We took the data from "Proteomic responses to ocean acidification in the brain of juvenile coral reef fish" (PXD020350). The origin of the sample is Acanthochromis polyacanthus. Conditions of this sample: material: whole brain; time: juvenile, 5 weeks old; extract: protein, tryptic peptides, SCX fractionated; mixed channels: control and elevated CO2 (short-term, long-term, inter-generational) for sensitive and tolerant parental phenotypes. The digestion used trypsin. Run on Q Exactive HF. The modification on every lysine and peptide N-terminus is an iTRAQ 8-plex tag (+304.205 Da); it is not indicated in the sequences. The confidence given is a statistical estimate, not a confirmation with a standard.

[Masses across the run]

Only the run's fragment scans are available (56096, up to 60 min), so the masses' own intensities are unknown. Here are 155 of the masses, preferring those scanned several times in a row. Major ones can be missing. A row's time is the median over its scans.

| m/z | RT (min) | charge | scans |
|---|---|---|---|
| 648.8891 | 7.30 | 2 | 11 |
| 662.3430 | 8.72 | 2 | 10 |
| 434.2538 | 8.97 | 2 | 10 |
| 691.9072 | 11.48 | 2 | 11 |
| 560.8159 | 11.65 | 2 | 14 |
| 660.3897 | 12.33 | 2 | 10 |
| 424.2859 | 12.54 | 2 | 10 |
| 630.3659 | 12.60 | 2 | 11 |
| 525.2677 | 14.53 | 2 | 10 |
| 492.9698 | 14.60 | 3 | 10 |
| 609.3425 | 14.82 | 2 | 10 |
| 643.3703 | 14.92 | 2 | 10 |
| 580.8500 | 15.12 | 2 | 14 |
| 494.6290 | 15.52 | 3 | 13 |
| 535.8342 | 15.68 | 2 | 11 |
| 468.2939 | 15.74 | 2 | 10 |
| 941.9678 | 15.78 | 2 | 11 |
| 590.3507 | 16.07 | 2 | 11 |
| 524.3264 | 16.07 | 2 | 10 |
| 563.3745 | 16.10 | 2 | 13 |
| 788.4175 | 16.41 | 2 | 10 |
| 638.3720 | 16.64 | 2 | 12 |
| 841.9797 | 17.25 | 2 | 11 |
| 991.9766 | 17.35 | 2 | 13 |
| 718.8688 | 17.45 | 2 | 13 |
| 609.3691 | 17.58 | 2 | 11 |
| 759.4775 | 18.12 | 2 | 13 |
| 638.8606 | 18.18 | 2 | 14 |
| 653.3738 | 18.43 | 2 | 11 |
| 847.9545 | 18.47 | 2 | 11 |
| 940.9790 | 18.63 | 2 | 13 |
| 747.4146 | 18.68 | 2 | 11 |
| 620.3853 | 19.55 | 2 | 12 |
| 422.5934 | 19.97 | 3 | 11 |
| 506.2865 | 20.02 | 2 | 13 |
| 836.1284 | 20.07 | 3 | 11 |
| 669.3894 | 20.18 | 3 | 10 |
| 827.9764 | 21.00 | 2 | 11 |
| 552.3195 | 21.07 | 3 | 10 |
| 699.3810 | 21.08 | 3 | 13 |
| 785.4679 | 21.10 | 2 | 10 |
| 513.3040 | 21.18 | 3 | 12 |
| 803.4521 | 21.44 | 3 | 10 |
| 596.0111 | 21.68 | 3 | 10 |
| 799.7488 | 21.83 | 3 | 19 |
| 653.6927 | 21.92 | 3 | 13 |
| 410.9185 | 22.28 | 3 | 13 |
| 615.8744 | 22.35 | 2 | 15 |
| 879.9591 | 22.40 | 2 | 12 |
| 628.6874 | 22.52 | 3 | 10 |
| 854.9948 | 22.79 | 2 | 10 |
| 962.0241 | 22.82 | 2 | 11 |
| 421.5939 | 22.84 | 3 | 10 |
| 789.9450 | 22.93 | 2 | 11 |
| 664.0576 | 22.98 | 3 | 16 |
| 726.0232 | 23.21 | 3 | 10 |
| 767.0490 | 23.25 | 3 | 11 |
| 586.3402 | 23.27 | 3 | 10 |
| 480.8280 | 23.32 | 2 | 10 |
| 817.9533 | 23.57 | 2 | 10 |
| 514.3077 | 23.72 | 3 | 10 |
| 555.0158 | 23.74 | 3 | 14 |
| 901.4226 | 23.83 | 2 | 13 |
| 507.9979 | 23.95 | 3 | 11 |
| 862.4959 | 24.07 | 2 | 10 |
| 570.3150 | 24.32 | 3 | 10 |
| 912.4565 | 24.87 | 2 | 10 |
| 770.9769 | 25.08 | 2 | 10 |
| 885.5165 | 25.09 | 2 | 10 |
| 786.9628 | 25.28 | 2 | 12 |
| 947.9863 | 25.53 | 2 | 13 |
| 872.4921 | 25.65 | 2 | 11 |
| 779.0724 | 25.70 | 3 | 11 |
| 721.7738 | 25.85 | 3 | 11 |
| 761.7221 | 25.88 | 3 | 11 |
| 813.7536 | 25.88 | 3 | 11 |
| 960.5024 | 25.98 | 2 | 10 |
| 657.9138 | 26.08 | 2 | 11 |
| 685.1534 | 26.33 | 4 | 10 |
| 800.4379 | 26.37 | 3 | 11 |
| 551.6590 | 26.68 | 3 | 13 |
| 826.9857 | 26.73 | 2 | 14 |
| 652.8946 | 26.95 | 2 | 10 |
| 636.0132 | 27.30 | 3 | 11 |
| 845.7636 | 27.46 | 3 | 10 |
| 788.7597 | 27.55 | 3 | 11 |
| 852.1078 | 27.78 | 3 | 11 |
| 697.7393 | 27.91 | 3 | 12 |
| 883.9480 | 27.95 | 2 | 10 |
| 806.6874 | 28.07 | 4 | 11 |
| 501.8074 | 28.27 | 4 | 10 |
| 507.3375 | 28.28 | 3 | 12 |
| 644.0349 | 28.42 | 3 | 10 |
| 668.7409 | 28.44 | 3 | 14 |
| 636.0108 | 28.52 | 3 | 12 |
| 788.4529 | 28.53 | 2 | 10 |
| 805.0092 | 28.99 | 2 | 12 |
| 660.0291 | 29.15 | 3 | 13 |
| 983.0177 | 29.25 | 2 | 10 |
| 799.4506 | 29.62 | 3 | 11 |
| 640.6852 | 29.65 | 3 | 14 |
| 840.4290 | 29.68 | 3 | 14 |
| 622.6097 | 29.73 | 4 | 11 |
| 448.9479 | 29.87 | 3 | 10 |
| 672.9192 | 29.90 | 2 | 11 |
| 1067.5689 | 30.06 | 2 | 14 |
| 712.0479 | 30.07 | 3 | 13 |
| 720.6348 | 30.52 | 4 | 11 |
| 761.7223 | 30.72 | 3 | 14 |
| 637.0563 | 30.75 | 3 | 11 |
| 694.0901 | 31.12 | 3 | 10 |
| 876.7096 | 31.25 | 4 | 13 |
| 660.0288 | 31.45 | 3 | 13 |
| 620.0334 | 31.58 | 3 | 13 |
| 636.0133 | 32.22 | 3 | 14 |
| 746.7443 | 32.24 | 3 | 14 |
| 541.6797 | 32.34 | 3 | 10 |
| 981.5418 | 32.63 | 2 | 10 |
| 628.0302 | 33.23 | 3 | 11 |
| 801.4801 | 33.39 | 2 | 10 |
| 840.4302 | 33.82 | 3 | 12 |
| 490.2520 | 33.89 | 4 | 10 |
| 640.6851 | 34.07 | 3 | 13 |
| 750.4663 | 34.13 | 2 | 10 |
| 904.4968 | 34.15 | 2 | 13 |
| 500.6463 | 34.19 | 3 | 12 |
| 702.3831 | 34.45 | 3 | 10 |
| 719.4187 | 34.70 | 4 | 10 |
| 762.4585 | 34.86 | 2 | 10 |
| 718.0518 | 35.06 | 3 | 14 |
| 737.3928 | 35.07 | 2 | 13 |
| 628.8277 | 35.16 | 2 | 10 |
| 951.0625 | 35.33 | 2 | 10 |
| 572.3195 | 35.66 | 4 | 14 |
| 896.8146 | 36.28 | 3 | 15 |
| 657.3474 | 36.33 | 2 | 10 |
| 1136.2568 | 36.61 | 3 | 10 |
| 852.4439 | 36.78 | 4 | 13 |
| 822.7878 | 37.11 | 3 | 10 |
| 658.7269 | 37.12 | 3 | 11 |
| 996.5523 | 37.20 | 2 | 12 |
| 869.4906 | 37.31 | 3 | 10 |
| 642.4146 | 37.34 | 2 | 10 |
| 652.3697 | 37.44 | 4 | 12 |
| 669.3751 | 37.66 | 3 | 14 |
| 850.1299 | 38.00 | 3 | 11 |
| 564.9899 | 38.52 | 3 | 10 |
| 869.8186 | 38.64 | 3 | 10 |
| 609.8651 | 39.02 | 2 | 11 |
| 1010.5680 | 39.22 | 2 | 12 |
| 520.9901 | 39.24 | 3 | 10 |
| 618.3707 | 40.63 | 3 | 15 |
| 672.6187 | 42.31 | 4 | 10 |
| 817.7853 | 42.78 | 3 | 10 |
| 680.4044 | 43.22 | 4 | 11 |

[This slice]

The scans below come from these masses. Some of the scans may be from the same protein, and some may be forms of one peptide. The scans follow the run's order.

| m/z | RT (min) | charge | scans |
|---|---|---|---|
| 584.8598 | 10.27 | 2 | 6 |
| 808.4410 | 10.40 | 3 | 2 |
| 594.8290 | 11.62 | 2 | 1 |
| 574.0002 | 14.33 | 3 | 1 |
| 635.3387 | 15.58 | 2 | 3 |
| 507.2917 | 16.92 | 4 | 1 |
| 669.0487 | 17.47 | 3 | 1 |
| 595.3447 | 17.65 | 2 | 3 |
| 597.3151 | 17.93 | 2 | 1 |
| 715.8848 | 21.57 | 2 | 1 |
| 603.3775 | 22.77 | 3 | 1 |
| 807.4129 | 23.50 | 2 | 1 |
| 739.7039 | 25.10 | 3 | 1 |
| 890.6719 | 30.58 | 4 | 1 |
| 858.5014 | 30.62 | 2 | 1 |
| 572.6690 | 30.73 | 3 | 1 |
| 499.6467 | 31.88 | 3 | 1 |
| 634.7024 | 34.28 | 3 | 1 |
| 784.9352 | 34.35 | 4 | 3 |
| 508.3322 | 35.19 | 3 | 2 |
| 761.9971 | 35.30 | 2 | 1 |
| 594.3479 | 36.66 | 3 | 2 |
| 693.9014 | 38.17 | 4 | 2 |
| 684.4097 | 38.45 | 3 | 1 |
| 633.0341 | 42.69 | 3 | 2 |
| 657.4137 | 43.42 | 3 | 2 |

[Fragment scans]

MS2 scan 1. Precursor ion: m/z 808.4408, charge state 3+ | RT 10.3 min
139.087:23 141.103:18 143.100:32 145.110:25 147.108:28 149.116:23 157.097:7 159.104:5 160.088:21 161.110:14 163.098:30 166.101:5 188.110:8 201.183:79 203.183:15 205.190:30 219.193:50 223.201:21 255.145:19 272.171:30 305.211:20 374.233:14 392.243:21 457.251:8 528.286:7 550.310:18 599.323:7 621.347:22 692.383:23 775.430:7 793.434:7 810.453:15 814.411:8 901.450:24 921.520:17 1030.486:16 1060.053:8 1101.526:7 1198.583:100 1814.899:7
Match: SSAAATKPAESSQAAGQPR 99%
Protein: Choline O-acetyltransferase (A0A3Q1FHI8)
Ions assigned: 255.145: y2-NH3, 272.171: y2, 305.211: cleaved tag, 392.243: b1, 457.251: y4, 528.286: y5, 550.310: b3, 599.323: y6, 621.347: b4, 692.383: b5, 775.430: b6-H2O, 793.434: b6, 814.411: y8, 901.450: y9, 1030.486: y10, 1101.526: y11, 1198.583: y12

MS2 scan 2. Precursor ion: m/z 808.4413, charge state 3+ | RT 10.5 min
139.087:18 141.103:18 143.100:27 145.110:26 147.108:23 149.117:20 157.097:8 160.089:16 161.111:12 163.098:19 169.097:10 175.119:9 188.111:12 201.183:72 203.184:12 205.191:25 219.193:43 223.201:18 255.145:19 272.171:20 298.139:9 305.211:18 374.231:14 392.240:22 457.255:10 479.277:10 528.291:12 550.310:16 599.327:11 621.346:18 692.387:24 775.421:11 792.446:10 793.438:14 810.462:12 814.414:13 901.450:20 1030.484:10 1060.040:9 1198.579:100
Same precursor as scan 1 and at about the same time. Shared peaks include that scan's y2, y4, y5, y6, y8, y9, y10 and y12.
Match: SSAAATKPAESSQAAGQPR 99%
Protein: Choline O-acetyltransferase (A0A3Q1FHI8)
Ions assigned: 141.103: internal PA-CO, 169.097: internal PA, 175.119: y1, 255.145: y2-NH3, 272.171: y2, 298.139: internal PAE, 305.211: cleaved tag, 392.240: b1, 457.255: y4, 479.277: b2, 528.291: y5, 550.310: b3, 599.327: y6, 621.346: b4, 692.387: b5, 775.421: b6-H2O, 793.438: b6, 814.414: y8, 901.450: y9, 1030.484: y10, 1198.579: y12

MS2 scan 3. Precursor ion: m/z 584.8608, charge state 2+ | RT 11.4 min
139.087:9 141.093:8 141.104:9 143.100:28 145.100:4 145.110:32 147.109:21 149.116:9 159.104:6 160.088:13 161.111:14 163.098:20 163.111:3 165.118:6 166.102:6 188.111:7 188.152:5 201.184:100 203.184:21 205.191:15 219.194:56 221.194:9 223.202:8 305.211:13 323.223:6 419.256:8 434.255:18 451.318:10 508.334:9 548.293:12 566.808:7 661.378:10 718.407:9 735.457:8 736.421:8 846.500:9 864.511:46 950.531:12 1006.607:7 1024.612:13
Match: none found

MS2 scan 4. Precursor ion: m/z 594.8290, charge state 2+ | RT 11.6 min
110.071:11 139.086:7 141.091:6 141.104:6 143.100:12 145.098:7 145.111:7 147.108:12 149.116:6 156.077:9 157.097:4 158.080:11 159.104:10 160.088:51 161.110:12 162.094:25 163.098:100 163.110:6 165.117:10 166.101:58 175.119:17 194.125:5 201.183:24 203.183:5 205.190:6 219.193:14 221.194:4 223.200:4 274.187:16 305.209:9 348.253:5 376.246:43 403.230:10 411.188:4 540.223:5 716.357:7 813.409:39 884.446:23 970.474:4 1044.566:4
Match: APPTDEVR 99%
Protein: UBX domain-containing protein 7 (A0A3Q1GRC5)
Ions assigned: 175.119: y1, 274.187: y2, 348.253: a1, 376.246: b1, 403.230: y3, 411.188: internal PPTD, 716.357: y6, 813.409: y7

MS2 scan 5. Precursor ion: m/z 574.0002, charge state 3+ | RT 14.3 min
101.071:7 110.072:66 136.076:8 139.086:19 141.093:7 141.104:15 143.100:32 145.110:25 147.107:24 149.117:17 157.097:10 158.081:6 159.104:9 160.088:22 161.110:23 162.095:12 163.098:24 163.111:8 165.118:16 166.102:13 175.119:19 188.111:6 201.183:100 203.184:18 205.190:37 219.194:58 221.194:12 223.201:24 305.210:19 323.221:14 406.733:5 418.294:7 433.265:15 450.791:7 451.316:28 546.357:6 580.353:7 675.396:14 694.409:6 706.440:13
Match: QIEHTLNEK 99%
Protein: cAMP-dependent protein kinase catalytic subunit alpha (A0A3Q1F3T9)
Ions assigned: 101.071: imm(Q), 110.072: imm(H), 305.210: cleaved tag, 406.733: b4²⁺, 433.265: b1, 451.316: y1, 546.357: b2, 580.353: y2, 675.396: b3, 694.409: y3

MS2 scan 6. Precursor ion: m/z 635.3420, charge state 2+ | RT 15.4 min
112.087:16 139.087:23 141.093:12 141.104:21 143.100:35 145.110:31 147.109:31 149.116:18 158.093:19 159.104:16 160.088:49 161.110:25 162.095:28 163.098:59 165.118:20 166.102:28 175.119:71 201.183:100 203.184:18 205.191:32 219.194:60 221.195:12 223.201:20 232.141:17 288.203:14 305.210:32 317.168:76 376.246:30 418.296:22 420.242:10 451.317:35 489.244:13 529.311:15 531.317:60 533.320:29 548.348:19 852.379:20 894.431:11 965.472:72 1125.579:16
Match: ALYEAGEGR 90%
Protein: Annexin (A0A3Q1FNU8)
Ions assigned: 112.087: imm(R-NH3), 158.093: y1-NH3, 175.119: y1, 232.141: y2, 376.246: b1, 489.244: y5, 894.431: y8

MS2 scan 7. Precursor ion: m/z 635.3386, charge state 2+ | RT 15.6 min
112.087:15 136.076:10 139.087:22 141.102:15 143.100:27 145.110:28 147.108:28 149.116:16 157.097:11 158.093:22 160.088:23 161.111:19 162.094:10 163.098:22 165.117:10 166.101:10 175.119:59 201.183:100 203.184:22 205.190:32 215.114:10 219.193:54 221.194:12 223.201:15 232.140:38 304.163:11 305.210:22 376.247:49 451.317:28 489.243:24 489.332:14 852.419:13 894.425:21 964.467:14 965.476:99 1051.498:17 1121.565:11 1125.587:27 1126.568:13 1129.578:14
The same precursor as scan 6 and at about the same time. Recurring here: scan 6's b1, y1, y2, y5 and y8.
Match: ALYEAGEGR 99%
Protein: Annexin (A0A3Q1FNU8)
Ions assigned: 112.087: imm(R-NH3), 136.076: imm(Y), 158.093: y1-NH3, 175.119: y1, 215.114: y2-NH3, 232.140: y2, 305.210: cleaved tag, 376.247: b1, 489.243: y5, 489.332: b2, 894.425: y8

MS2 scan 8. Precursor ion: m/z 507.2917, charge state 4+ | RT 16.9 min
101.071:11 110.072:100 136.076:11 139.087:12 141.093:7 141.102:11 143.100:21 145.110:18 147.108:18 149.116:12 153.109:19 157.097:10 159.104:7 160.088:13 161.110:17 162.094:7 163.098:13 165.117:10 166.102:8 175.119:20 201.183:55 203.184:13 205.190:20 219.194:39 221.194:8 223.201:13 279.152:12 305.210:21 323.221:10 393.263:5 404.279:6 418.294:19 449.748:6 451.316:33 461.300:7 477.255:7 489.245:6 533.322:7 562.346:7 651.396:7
Match: LHDVELHQVAEK 90%
Protein: Guanine nucleotide binding protein (G protein), beta 5a (A0A3Q1GFG2)
Ions assigned: 101.071: imm(Q), 110.072: imm(H), 418.294: b1, 449.748: b5²⁺, 451.316: y1, 562.346: y2-H2O, 651.396: y3

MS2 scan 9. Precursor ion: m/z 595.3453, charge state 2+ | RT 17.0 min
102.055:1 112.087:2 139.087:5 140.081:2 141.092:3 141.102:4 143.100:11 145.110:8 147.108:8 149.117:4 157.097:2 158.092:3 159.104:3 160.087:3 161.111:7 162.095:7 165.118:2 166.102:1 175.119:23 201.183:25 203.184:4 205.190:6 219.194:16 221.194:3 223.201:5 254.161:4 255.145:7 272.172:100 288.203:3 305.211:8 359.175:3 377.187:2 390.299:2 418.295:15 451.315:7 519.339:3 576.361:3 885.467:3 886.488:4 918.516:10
Match: ITGINDPR 99%
Protein: Glutamate receptor (A0A3Q1HRC6)
Ions assigned: 112.087: imm(R-NH3), 158.092: y1-NH3, 175.119: y1, 254.161: y2-H2O, 255.145: y2-NH3, 272.172: y2, 305.211: cleaved tag, 390.299: a1, 418.295: b1, 519.339: b2, 576.361: b3, 918.516: b6

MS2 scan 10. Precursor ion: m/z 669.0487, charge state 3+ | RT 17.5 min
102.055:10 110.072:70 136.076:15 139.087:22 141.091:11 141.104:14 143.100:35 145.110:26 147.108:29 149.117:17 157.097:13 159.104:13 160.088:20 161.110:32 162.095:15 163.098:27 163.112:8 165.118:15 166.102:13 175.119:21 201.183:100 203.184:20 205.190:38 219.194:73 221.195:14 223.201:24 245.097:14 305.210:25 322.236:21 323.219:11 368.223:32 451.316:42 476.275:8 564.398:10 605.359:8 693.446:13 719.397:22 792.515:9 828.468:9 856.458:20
Match: TAQNHPM[Oxidation]LVELK 99%
Protein: U6 snRNA-associated Sm-like protein LSm4 (LSM4, A0A3Q1G7L2)
Ions assigned: 102.055: imm(E), 110.072: imm(H), 305.210: cleaved tag, 451.316: y1, 564.398: y2, 605.359: b3, 693.446: y3, 719.397: b4, 792.515: y4, 828.468: a5, 856.458: b5

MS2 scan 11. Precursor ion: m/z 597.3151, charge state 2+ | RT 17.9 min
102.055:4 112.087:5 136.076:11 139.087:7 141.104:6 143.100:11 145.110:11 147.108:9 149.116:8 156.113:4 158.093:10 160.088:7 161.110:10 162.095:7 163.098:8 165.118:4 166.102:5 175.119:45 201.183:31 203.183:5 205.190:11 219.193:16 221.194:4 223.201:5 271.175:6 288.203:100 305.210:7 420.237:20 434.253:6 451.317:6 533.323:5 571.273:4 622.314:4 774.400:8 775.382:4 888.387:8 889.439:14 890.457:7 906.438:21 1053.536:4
Match: DLEEDIR 90%
Protein: Annexin (A0A3Q1FNU8)
Ions assigned: 102.055: imm(E), 112.087: imm(R-NH3), 158.093: y1-NH3, 175.119: y1, 271.175: y2-NH3, 288.203: y2, 305.210: cleaved tag, 420.237: b1, 533.323: b2, 774.400: y6, 906.438: b5

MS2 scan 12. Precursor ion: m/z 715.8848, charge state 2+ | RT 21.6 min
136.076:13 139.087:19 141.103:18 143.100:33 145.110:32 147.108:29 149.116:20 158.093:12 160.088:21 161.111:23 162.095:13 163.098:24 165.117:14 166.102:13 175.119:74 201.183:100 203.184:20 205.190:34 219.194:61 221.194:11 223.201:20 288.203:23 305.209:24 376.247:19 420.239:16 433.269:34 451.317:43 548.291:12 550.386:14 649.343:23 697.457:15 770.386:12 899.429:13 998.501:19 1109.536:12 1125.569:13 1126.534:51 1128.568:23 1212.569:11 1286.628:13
Match: QVELSTMYR 99%
Protein: Glutamate receptor (A0A3Q1HRC6)
Ions assigned: 136.076: imm(Y), 158.093: y1-NH3, 175.119: y1, 433.269: b1, 770.386: y6, 899.429: y7, 998.501: y8

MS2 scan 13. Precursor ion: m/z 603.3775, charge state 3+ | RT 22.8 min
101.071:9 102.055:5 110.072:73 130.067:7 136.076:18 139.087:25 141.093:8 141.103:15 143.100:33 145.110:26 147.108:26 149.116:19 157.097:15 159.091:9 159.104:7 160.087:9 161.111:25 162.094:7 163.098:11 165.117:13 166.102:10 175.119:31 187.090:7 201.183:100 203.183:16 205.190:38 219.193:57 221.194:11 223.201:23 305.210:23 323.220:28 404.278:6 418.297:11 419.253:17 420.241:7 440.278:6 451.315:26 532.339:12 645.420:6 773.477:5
Match: NLLQVDLTKR 90%
Protein: cAMP-dependent protein kinase catalytic subunit alpha (A0A3Q1F3T9)
Ions assigned: 101.071: imm(Q), 175.119: y1, 305.210: cleaved tag, 419.253: b1, 532.339: b2, 645.420: b3, 773.477: b4

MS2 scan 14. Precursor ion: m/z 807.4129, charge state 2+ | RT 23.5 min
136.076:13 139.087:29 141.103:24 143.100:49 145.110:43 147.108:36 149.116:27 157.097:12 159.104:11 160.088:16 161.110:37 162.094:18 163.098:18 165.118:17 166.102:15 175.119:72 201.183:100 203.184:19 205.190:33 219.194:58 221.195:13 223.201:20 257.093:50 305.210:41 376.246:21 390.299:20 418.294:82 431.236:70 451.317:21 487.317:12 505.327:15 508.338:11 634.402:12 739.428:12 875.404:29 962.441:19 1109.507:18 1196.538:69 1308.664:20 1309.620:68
Match: ISFSPTMDQQR 99%
Protein: Inter-alpha-trypsin inhibitor heavy chain H3 (A0A3Q1EED8)
Ions assigned: 175.119: y1, 305.210: cleaved tag, 390.299: a1, 418.294: b1, 431.236: y3, 487.317: b2-H2O, 505.327: b2, 739.428: b4, 875.404: y7, 962.441: y8, 1109.507: y9, 1196.538: y10

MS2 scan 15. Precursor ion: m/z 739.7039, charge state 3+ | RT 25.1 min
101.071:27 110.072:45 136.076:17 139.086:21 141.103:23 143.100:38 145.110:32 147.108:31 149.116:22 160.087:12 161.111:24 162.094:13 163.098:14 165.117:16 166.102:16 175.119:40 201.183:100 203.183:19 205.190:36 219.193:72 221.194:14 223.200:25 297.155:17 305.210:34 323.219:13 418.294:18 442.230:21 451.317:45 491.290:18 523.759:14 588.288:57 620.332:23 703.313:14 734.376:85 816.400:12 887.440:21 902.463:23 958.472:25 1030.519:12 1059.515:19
Match: WENPAQQTAALDHFER 99%
Protein: cAMP-dependent protein kinase catalytic subunit alpha (A0A3Q1F3T9)
Ions assigned: 101.071: imm(Q), 110.072: imm(H), 175.119: y1, 297.155: internal PAQ, 305.210: cleaved tag, 491.290: b1, 588.288: y4, 620.332: b2, 703.313: y5, 734.376: b3, 816.400: y6, 887.440: y7, 902.463: b5, 958.472: y8, 1030.519: b6, 1059.515: y9

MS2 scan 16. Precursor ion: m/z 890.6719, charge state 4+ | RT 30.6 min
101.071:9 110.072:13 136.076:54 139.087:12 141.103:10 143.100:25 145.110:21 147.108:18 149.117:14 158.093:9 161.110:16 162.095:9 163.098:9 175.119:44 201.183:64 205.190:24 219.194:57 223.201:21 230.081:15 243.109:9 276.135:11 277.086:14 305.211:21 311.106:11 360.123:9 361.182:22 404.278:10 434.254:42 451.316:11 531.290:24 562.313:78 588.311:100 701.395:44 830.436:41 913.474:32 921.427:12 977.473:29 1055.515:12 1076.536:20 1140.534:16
Match: no confident match

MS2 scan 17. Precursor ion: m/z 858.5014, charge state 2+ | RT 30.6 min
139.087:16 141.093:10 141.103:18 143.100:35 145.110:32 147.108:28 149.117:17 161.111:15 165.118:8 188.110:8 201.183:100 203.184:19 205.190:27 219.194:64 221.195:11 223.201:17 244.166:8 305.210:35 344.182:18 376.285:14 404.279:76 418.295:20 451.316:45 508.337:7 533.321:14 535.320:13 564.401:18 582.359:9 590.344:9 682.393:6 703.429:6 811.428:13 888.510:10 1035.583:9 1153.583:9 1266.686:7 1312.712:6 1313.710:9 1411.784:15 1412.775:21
Match: VEGLGQFVMK 99%
Protein: Guanine nucleotide binding protein (G protein), beta 5a (A0A3Q1GFG2)
Ions assigned: 305.210: cleaved tag, 376.285: a1, 404.279: b1, 451.316: y1, 533.321: b2, 582.359: y2, 590.344: b3, 703.429: b4, 888.510: b6, 1035.583: b7, 1312.712: y9, 1313.710: y9 M+1

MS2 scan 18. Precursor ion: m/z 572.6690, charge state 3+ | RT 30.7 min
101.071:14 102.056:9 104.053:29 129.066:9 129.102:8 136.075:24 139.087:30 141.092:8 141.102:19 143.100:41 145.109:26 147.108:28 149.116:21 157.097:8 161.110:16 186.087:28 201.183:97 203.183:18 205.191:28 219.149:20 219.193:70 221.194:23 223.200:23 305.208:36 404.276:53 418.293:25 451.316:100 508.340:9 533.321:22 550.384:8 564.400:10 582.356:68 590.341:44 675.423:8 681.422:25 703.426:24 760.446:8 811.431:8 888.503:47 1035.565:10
Same neutral mass as scan 17, in a different charge state and at about the same time. The peaks in common include scan 17's b1, b2, b3, b4, b6, b7, y1 and y2.
Match: VEGLGQFVMK 99%
Protein: Guanine nucleotide binding protein (G protein), beta 5a (A0A3Q1GFG2)
Ions assigned: 101.071: imm(Q), 102.056: imm(E), 104.053: imm(M), 305.208: cleaved tag, 404.276: b1, 451.316: y1, 533.321: b2, 582.356: y2, 590.341: b3, 681.422: y3, 703.426: b4, 760.446: b5, 888.503: b6, 1035.565: b7

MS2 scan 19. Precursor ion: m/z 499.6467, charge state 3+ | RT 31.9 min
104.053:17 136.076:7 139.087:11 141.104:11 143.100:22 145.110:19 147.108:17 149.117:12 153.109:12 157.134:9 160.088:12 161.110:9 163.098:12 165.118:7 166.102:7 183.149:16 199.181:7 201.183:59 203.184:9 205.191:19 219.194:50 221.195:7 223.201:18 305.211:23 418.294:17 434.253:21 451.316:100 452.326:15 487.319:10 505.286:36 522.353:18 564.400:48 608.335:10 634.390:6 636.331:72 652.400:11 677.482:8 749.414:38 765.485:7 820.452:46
Match: EAMLAILK 99%
Protein: Inter-alpha-trypsin inhibitor heavy chain H3 (A0A3Q1EED8)
Ions assigned: 104.053: imm(M), 305.211: cleaved tag, 434.253: b1, 451.316: y1, 505.286: b2, 564.400: y2, 608.335: a3, 636.331: b3, 677.482: y3, 749.414: b4, 820.452: b5

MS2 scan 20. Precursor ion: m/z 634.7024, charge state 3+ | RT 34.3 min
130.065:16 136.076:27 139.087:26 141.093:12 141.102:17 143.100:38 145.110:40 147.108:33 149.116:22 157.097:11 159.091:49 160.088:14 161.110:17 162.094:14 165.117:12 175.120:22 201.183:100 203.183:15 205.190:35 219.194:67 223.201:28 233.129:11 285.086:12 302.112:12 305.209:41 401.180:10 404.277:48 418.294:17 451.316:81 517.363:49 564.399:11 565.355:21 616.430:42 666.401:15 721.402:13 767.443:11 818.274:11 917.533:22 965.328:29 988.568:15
Match: VIVWDAFTTNK 99%
Protein: Guanine nucleotide binding protein (G protein), beta 5a (A0A3Q1GFG2)
Ions assigned: 159.091: imm(W), 305.209: cleaved tag, 401.180: internal VWD, 404.277: b1, 451.316: y1, 517.363: b2, 565.355: y2, 616.430: b3, 666.401: y3, 767.443: y4, 917.533: b5, 988.568: b6

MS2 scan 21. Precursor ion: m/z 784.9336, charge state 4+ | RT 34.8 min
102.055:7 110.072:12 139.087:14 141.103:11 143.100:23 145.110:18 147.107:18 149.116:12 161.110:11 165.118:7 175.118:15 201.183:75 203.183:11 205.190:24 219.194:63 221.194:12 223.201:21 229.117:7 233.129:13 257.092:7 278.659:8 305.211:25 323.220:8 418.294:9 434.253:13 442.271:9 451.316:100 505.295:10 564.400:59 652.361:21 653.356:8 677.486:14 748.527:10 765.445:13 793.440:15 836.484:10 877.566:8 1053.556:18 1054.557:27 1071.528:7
Match: no reliable match

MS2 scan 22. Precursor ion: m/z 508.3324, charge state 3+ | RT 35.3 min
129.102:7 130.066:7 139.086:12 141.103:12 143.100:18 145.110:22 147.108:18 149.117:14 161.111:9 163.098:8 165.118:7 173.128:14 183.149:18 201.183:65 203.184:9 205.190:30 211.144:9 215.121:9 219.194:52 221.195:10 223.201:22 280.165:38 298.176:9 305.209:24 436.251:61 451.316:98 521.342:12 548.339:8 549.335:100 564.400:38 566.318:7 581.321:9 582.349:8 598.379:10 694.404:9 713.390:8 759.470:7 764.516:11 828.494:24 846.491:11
Match: MLPLSLLK 95%
Protein: U6 snRNA-associated Sm-like protein LSm4 (LSM4, A0A3Q1G7L2)
Ions assigned: 183.149: internal LP-CO, 211.144: internal LP, 280.165: internal PLS-H2O, 298.176: internal PLS, 305.209: cleaved tag, 436.251: b1, 451.316: y1, 521.342: a2, 549.335: b2, 564.400: y2, 759.470: b4, 764.516: y4, 828.494: b5-H2O

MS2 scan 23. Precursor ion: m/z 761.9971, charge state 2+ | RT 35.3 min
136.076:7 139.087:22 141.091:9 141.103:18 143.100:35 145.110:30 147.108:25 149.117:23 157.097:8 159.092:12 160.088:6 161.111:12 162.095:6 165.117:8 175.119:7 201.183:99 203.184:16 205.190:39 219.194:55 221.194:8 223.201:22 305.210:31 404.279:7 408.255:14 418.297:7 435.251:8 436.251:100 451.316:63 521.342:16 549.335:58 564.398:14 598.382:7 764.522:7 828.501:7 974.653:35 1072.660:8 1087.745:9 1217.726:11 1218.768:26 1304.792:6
Same neutral mass as scan 22, in a different charge state and at about the same time. Recurring here: that scan's b1, b2, y1, y2 and y4.
Match: MLPLSLLK 95%
Protein: U6 snRNA-associated Sm-like protein LSm4 (LSM4, A0A3Q1G7L2)
Ions assigned: 305.210: cleaved tag, 408.255: a1, 436.251: b1, 451.316: y1, 521.342: a2, 549.335: b2, 564.398: y2, 764.522: y4, 828.501: b5-H2O, 974.653: y6, 1072.660: b7, 1087.745: y7

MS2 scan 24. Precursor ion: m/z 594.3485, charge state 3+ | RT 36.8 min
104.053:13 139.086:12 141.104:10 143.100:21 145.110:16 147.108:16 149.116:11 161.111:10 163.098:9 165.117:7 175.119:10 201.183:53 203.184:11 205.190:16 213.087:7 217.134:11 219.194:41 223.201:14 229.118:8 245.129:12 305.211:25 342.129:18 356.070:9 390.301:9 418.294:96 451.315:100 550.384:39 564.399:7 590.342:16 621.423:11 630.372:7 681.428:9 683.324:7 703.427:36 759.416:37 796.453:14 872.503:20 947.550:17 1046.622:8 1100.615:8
Match: IPDEIIDMVK 99%
Protein: U6 snRNA-associated Sm-like protein LSm4 (LSM4, A0A3Q1G7L2)
Ions assigned: 104.053: imm(M), 213.087: internal PD, 229.118: internal ID, 305.211: cleaved tag, 342.129: internal PDE, 390.301: a1, 418.294: b1, 451.315: y1, 550.384: y2, 630.372: b3, 681.428: y3, 683.324: internal PDEIID, 759.416: b4, 796.453: y4, 872.503: b5, 1100.615: b7
Apparently also in the isolation window: EGVLPFVLAVK [z=3] - 590.342: b3, 621.423: y3, 703.427: b4, 947.550: b6

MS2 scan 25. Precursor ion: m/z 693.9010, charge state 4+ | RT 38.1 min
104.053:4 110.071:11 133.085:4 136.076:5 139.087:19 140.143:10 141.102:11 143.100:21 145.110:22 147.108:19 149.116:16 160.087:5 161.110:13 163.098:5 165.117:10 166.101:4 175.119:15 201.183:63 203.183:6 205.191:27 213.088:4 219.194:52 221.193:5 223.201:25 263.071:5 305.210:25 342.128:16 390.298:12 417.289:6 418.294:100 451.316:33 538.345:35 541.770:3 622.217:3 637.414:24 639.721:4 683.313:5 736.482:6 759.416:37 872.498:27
Compared with scan 24, this peptide measures about 991.55 Da heavier. Recurring here: scan 24's b1, b4, b5 and y1.
Match: IPDEIIDM[Oxidation]VKEEVVSK 90%
Protein: U6 snRNA-associated Sm-like protein LSm4 (LSM4, A0A3Q1G7L2)
Ions assigned: 104.053: imm(M), 305.210: cleaved tag, 342.128: internal PDE, 390.298: a1, 418.294: b1, 451.316: y1, 538.345: y2, 637.414: y3, 736.482: y4, 759.416: b4, 872.498: b5

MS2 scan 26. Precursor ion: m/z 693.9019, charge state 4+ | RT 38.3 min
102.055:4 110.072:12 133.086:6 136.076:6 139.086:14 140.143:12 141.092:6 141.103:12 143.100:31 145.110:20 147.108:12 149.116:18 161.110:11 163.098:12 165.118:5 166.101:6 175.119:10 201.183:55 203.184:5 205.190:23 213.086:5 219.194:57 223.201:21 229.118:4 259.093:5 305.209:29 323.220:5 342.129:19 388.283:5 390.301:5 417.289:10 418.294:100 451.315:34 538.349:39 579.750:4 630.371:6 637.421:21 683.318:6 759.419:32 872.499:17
The same precursor as scan 25 and at about the same time. The peaks in common include that scan's b1, b4, b5, y1, y2 and y3.
Match: IPDEIIDM[Oxidation]VKEEVVSK 90%
Protein: U6 snRNA-associated Sm-like protein LSm4 (LSM4, A0A3Q1G7L2)
Ions assigned: 102.055: imm(E), 305.209: cleaved tag, 342.129: internal PDE, 390.301: a1, 418.294: b1, 451.315: y1, 538.349: y2, 630.371: b3, 637.421: y3, 683.318: internal PDEIID, 759.419: b4, 872.499: b5

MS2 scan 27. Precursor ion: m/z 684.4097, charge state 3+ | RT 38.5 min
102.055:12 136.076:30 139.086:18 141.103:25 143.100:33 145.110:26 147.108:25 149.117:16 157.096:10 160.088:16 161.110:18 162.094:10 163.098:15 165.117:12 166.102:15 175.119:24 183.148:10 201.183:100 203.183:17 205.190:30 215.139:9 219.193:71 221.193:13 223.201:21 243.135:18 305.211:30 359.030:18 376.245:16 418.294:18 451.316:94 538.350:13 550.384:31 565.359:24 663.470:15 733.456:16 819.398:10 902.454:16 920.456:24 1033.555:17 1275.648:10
Match: GVDENTIIEILVK 99%
Protein: Annexin (A0A3Q1FNU8)
Ions assigned: 102.055: imm(E), 305.211: cleaved tag, 451.316: y1, 550.384: y2, 663.470: y3, 902.454: b6-H2O, 920.456: b6, 1033.555: b7, 1275.648: b9

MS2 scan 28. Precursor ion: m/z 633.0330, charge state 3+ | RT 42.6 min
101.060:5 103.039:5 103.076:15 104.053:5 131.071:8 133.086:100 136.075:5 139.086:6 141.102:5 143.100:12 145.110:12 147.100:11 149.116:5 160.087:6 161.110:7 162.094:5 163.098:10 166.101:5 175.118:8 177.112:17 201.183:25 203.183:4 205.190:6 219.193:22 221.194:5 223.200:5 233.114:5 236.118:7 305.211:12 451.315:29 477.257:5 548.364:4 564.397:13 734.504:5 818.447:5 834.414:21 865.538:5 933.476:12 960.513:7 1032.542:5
Match: GDLEDVVMGLLK 99%
Protein: Annexin (A0A3Q1FNU8)
Ions assigned: 104.053: imm(M), 305.211: cleaved tag, 451.315: y1, 477.257: b2, 564.397: y2, 734.504: y4, 834.414: b5, 865.538: y5, 933.476: b6, 1032.542: b7

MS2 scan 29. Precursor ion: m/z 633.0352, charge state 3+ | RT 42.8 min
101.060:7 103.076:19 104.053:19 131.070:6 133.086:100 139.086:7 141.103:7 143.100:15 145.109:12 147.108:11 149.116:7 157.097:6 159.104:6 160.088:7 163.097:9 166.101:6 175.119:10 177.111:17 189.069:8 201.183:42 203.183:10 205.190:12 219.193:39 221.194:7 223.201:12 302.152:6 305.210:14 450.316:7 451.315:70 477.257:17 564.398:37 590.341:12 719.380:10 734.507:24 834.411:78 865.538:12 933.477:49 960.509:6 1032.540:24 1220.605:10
Same precursor as scan 28 and at about the same time. Shared peaks include that scan's b2, b5, b6, b7, y1, y2, y4 and y5.
Match: GDLEDVVMGLLK 99%
Protein: Annexin (A0A3Q1FNU8)
Ions assigned: 104.053: imm(M), 189.069: internal MG, 302.152: internal MGL, 305.210: cleaved tag, 451.315: y1, 477.257: b2, 564.398: y2, 590.341: b3, 719.380: b4, 734.507: y4, 834.411: b5, 865.538: y5, 933.477: b6, 1032.540: b7, 1220.605: b9

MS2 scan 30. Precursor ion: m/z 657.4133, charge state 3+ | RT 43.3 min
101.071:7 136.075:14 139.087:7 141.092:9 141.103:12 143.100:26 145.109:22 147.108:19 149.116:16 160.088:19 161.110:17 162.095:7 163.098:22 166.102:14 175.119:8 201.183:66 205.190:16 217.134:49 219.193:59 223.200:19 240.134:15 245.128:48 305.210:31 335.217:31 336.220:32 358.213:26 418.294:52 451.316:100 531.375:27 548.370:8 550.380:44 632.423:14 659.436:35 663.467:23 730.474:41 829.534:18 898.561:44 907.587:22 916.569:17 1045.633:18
Match: ILQAVSFPFLVK 99%
Protein: a variant or close relative of cAMP-dependent protein kinase catalytic subunit alpha (A0A3Q1F3T9)
Ions assigned: 101.071: imm(Q), 217.134: internal FP-CO, 245.128: internal FP, 305.210: cleaved tag, 358.213: internal PFL, 418.294: b1, 451.316: y1, 531.375: b2, 550.380: y2, 659.436: b3, 663.467: y3, 730.474: b4, 829.534: b5, 898.561: b6-H2O, 907.587: y5, 916.569: b6, 1045.633: b7-H2O

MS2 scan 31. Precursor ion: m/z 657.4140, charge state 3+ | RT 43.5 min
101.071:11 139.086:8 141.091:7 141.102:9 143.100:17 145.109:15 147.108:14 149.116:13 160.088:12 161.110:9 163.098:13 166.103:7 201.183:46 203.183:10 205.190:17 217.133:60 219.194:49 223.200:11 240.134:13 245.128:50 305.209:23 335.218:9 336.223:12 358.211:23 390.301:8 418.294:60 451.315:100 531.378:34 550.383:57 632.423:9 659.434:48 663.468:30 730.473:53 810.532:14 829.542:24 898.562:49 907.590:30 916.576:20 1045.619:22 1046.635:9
Same precursor as scan 30 and at about the same time. Recurring here: scan 30's b3, b4, b5, b6, y1, y2, y3 and y5.
Match: ILQAVSFPFLVK 99%
Protein: a variant or close relative of cAMP-dependent protein kinase catalytic subunit alpha (A0A3Q1F3T9)
Ions assigned: 101.071: imm(Q), 217.133: internal FP-CO, 245.128: internal FP, 305.209: cleaved tag, 358.211: internal PFL, 390.301: a1, 418.294: b1, 451.315: y1, 531.378: b2, 550.383: y2, 659.434: b3, 663.468: y3, 730.473: b4, 810.532: y4, 829.542: b5, 898.562: b6-H2O, 907.590: y5, 916.576: b6, 1045.619: b7-H2O

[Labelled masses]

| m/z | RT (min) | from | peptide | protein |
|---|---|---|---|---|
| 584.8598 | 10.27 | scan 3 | unassigned | - |
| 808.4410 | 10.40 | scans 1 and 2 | SSAAATKPAESSQAAGQPR | Choline O-acetyltransferase (A0A3Q1FHI8) |
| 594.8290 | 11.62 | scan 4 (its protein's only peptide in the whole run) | APPTDEVR | UBX domain-containing protein 7 (A0A3Q1GRC5) (rests on one peptide) |
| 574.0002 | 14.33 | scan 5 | QIEHTLNEK | cAMP-dependent protein kinase catalytic subunit alpha (A0A3Q1F3T9) |
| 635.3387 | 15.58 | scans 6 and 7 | ALYEAGEGR | Annexin (A0A3Q1FNU8) |
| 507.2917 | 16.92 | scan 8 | LHDVELHQVAEK | Guanine nucleotide binding protein (G protein), beta 5a (A0A3Q1GFG2) |
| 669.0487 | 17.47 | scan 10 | TAQNHPM[Oxidation]LVELK | LSM4 |
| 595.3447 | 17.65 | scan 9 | ITGINDPR | Glutamate receptor (A0A3Q1HRC6) |
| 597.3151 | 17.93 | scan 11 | DLEEDIR | Annexin (A0A3Q1FNU8) |
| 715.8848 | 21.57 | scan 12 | QVELSTMYR | Glutamate receptor (A0A3Q1HRC6) |
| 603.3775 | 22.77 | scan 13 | NLLQVDLTKR | cAMP-dependent protein kinase catalytic subunit alpha (A0A3Q1F3T9) |
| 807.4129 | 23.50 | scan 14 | ISFSPTMDQQR | Inter-alpha-trypsin inhibitor heavy chain H3 (A0A3Q1EED8) |
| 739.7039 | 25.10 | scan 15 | WENPAQQTAALDHFER | cAMP-dependent protein kinase catalytic subunit alpha (A0A3Q1F3T9) |
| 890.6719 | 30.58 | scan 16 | unassigned | - |
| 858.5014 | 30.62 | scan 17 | VEGLGQFVMK | Guanine nucleotide binding protein (G protein), beta 5a (A0A3Q1GFG2) |
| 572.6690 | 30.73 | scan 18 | VEGLGQFVMK | Guanine nucleotide binding protein (G protein), beta 5a (A0A3Q1GFG2) |
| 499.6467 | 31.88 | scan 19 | EAMLAILK | Inter-alpha-trypsin inhibitor heavy chain H3 (A0A3Q1EED8) |
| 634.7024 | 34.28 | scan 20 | VIVWDAFTTNK | Guanine nucleotide binding protein (G protein), beta 5a (A0A3Q1GFG2) |
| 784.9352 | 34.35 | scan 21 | unassigned | - |
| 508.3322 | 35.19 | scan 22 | MLPLSLLK | LSM4 |
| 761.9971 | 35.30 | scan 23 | MLPLSLLK | LSM4 |
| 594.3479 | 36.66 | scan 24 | IPDEIIDMVK | LSM4 |
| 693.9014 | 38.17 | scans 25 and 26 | IPDEIIDM[Oxidation]VKEEVVSK | LSM4 |
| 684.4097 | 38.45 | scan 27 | GVDENTIIEILVK | Annexin (A0A3Q1FNU8) |
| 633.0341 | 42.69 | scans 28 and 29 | GDLEDVVMGLLK | Annexin (A0A3Q1FNU8) |
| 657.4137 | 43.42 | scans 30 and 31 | ILQAVSFPFLVK | a variant or close relative of cAMP-dependent protein kinase catalytic subunit alpha (A0A3Q1F3T9) |

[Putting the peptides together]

- Scans 5, 13, 15, 30 and 31: 4 peptides of cAMP-dependent protein kinase catalytic subunit alpha (A0A3Q1F3T9) or of its close relatives.
- Scans 6, 7, 11, 27, 28 and 29: 4 peptides of Annexin (A0A3Q1FNU8). These scans cover residues 51-63, 94-105, 155-161 and 195-203 of its 337 residues.
- Scans 8, 17, 18 and 20: 3 peptides of Guanine nucleotide binding protein (G protein), beta 5a (A0A3Q1GFG2). These scans cover residues 41-62 and 95-105 of its 361 residues.
- Scans 9 and 12: 2 peptides of Glutamate receptor (A0A3Q1HRC6). These scans cover residues 680-687 and 712-720 of its 964 residues.
- Scans 10, 22, 23, 24, 25 and 26: 4 peptides of U6 snRNA-associated Sm-like protein LSm4 (LSM4, A0A3Q1G7L2). These scans cover residues 1-20 and 71-86 of its 151 residues.
- Scans 14 and 19: 2 peptides of Inter-alpha-trypsin inhibitor heavy chain H3 (A0A3Q1EED8). These scans cover residues 237-247 and 319-326 of its 916 residues.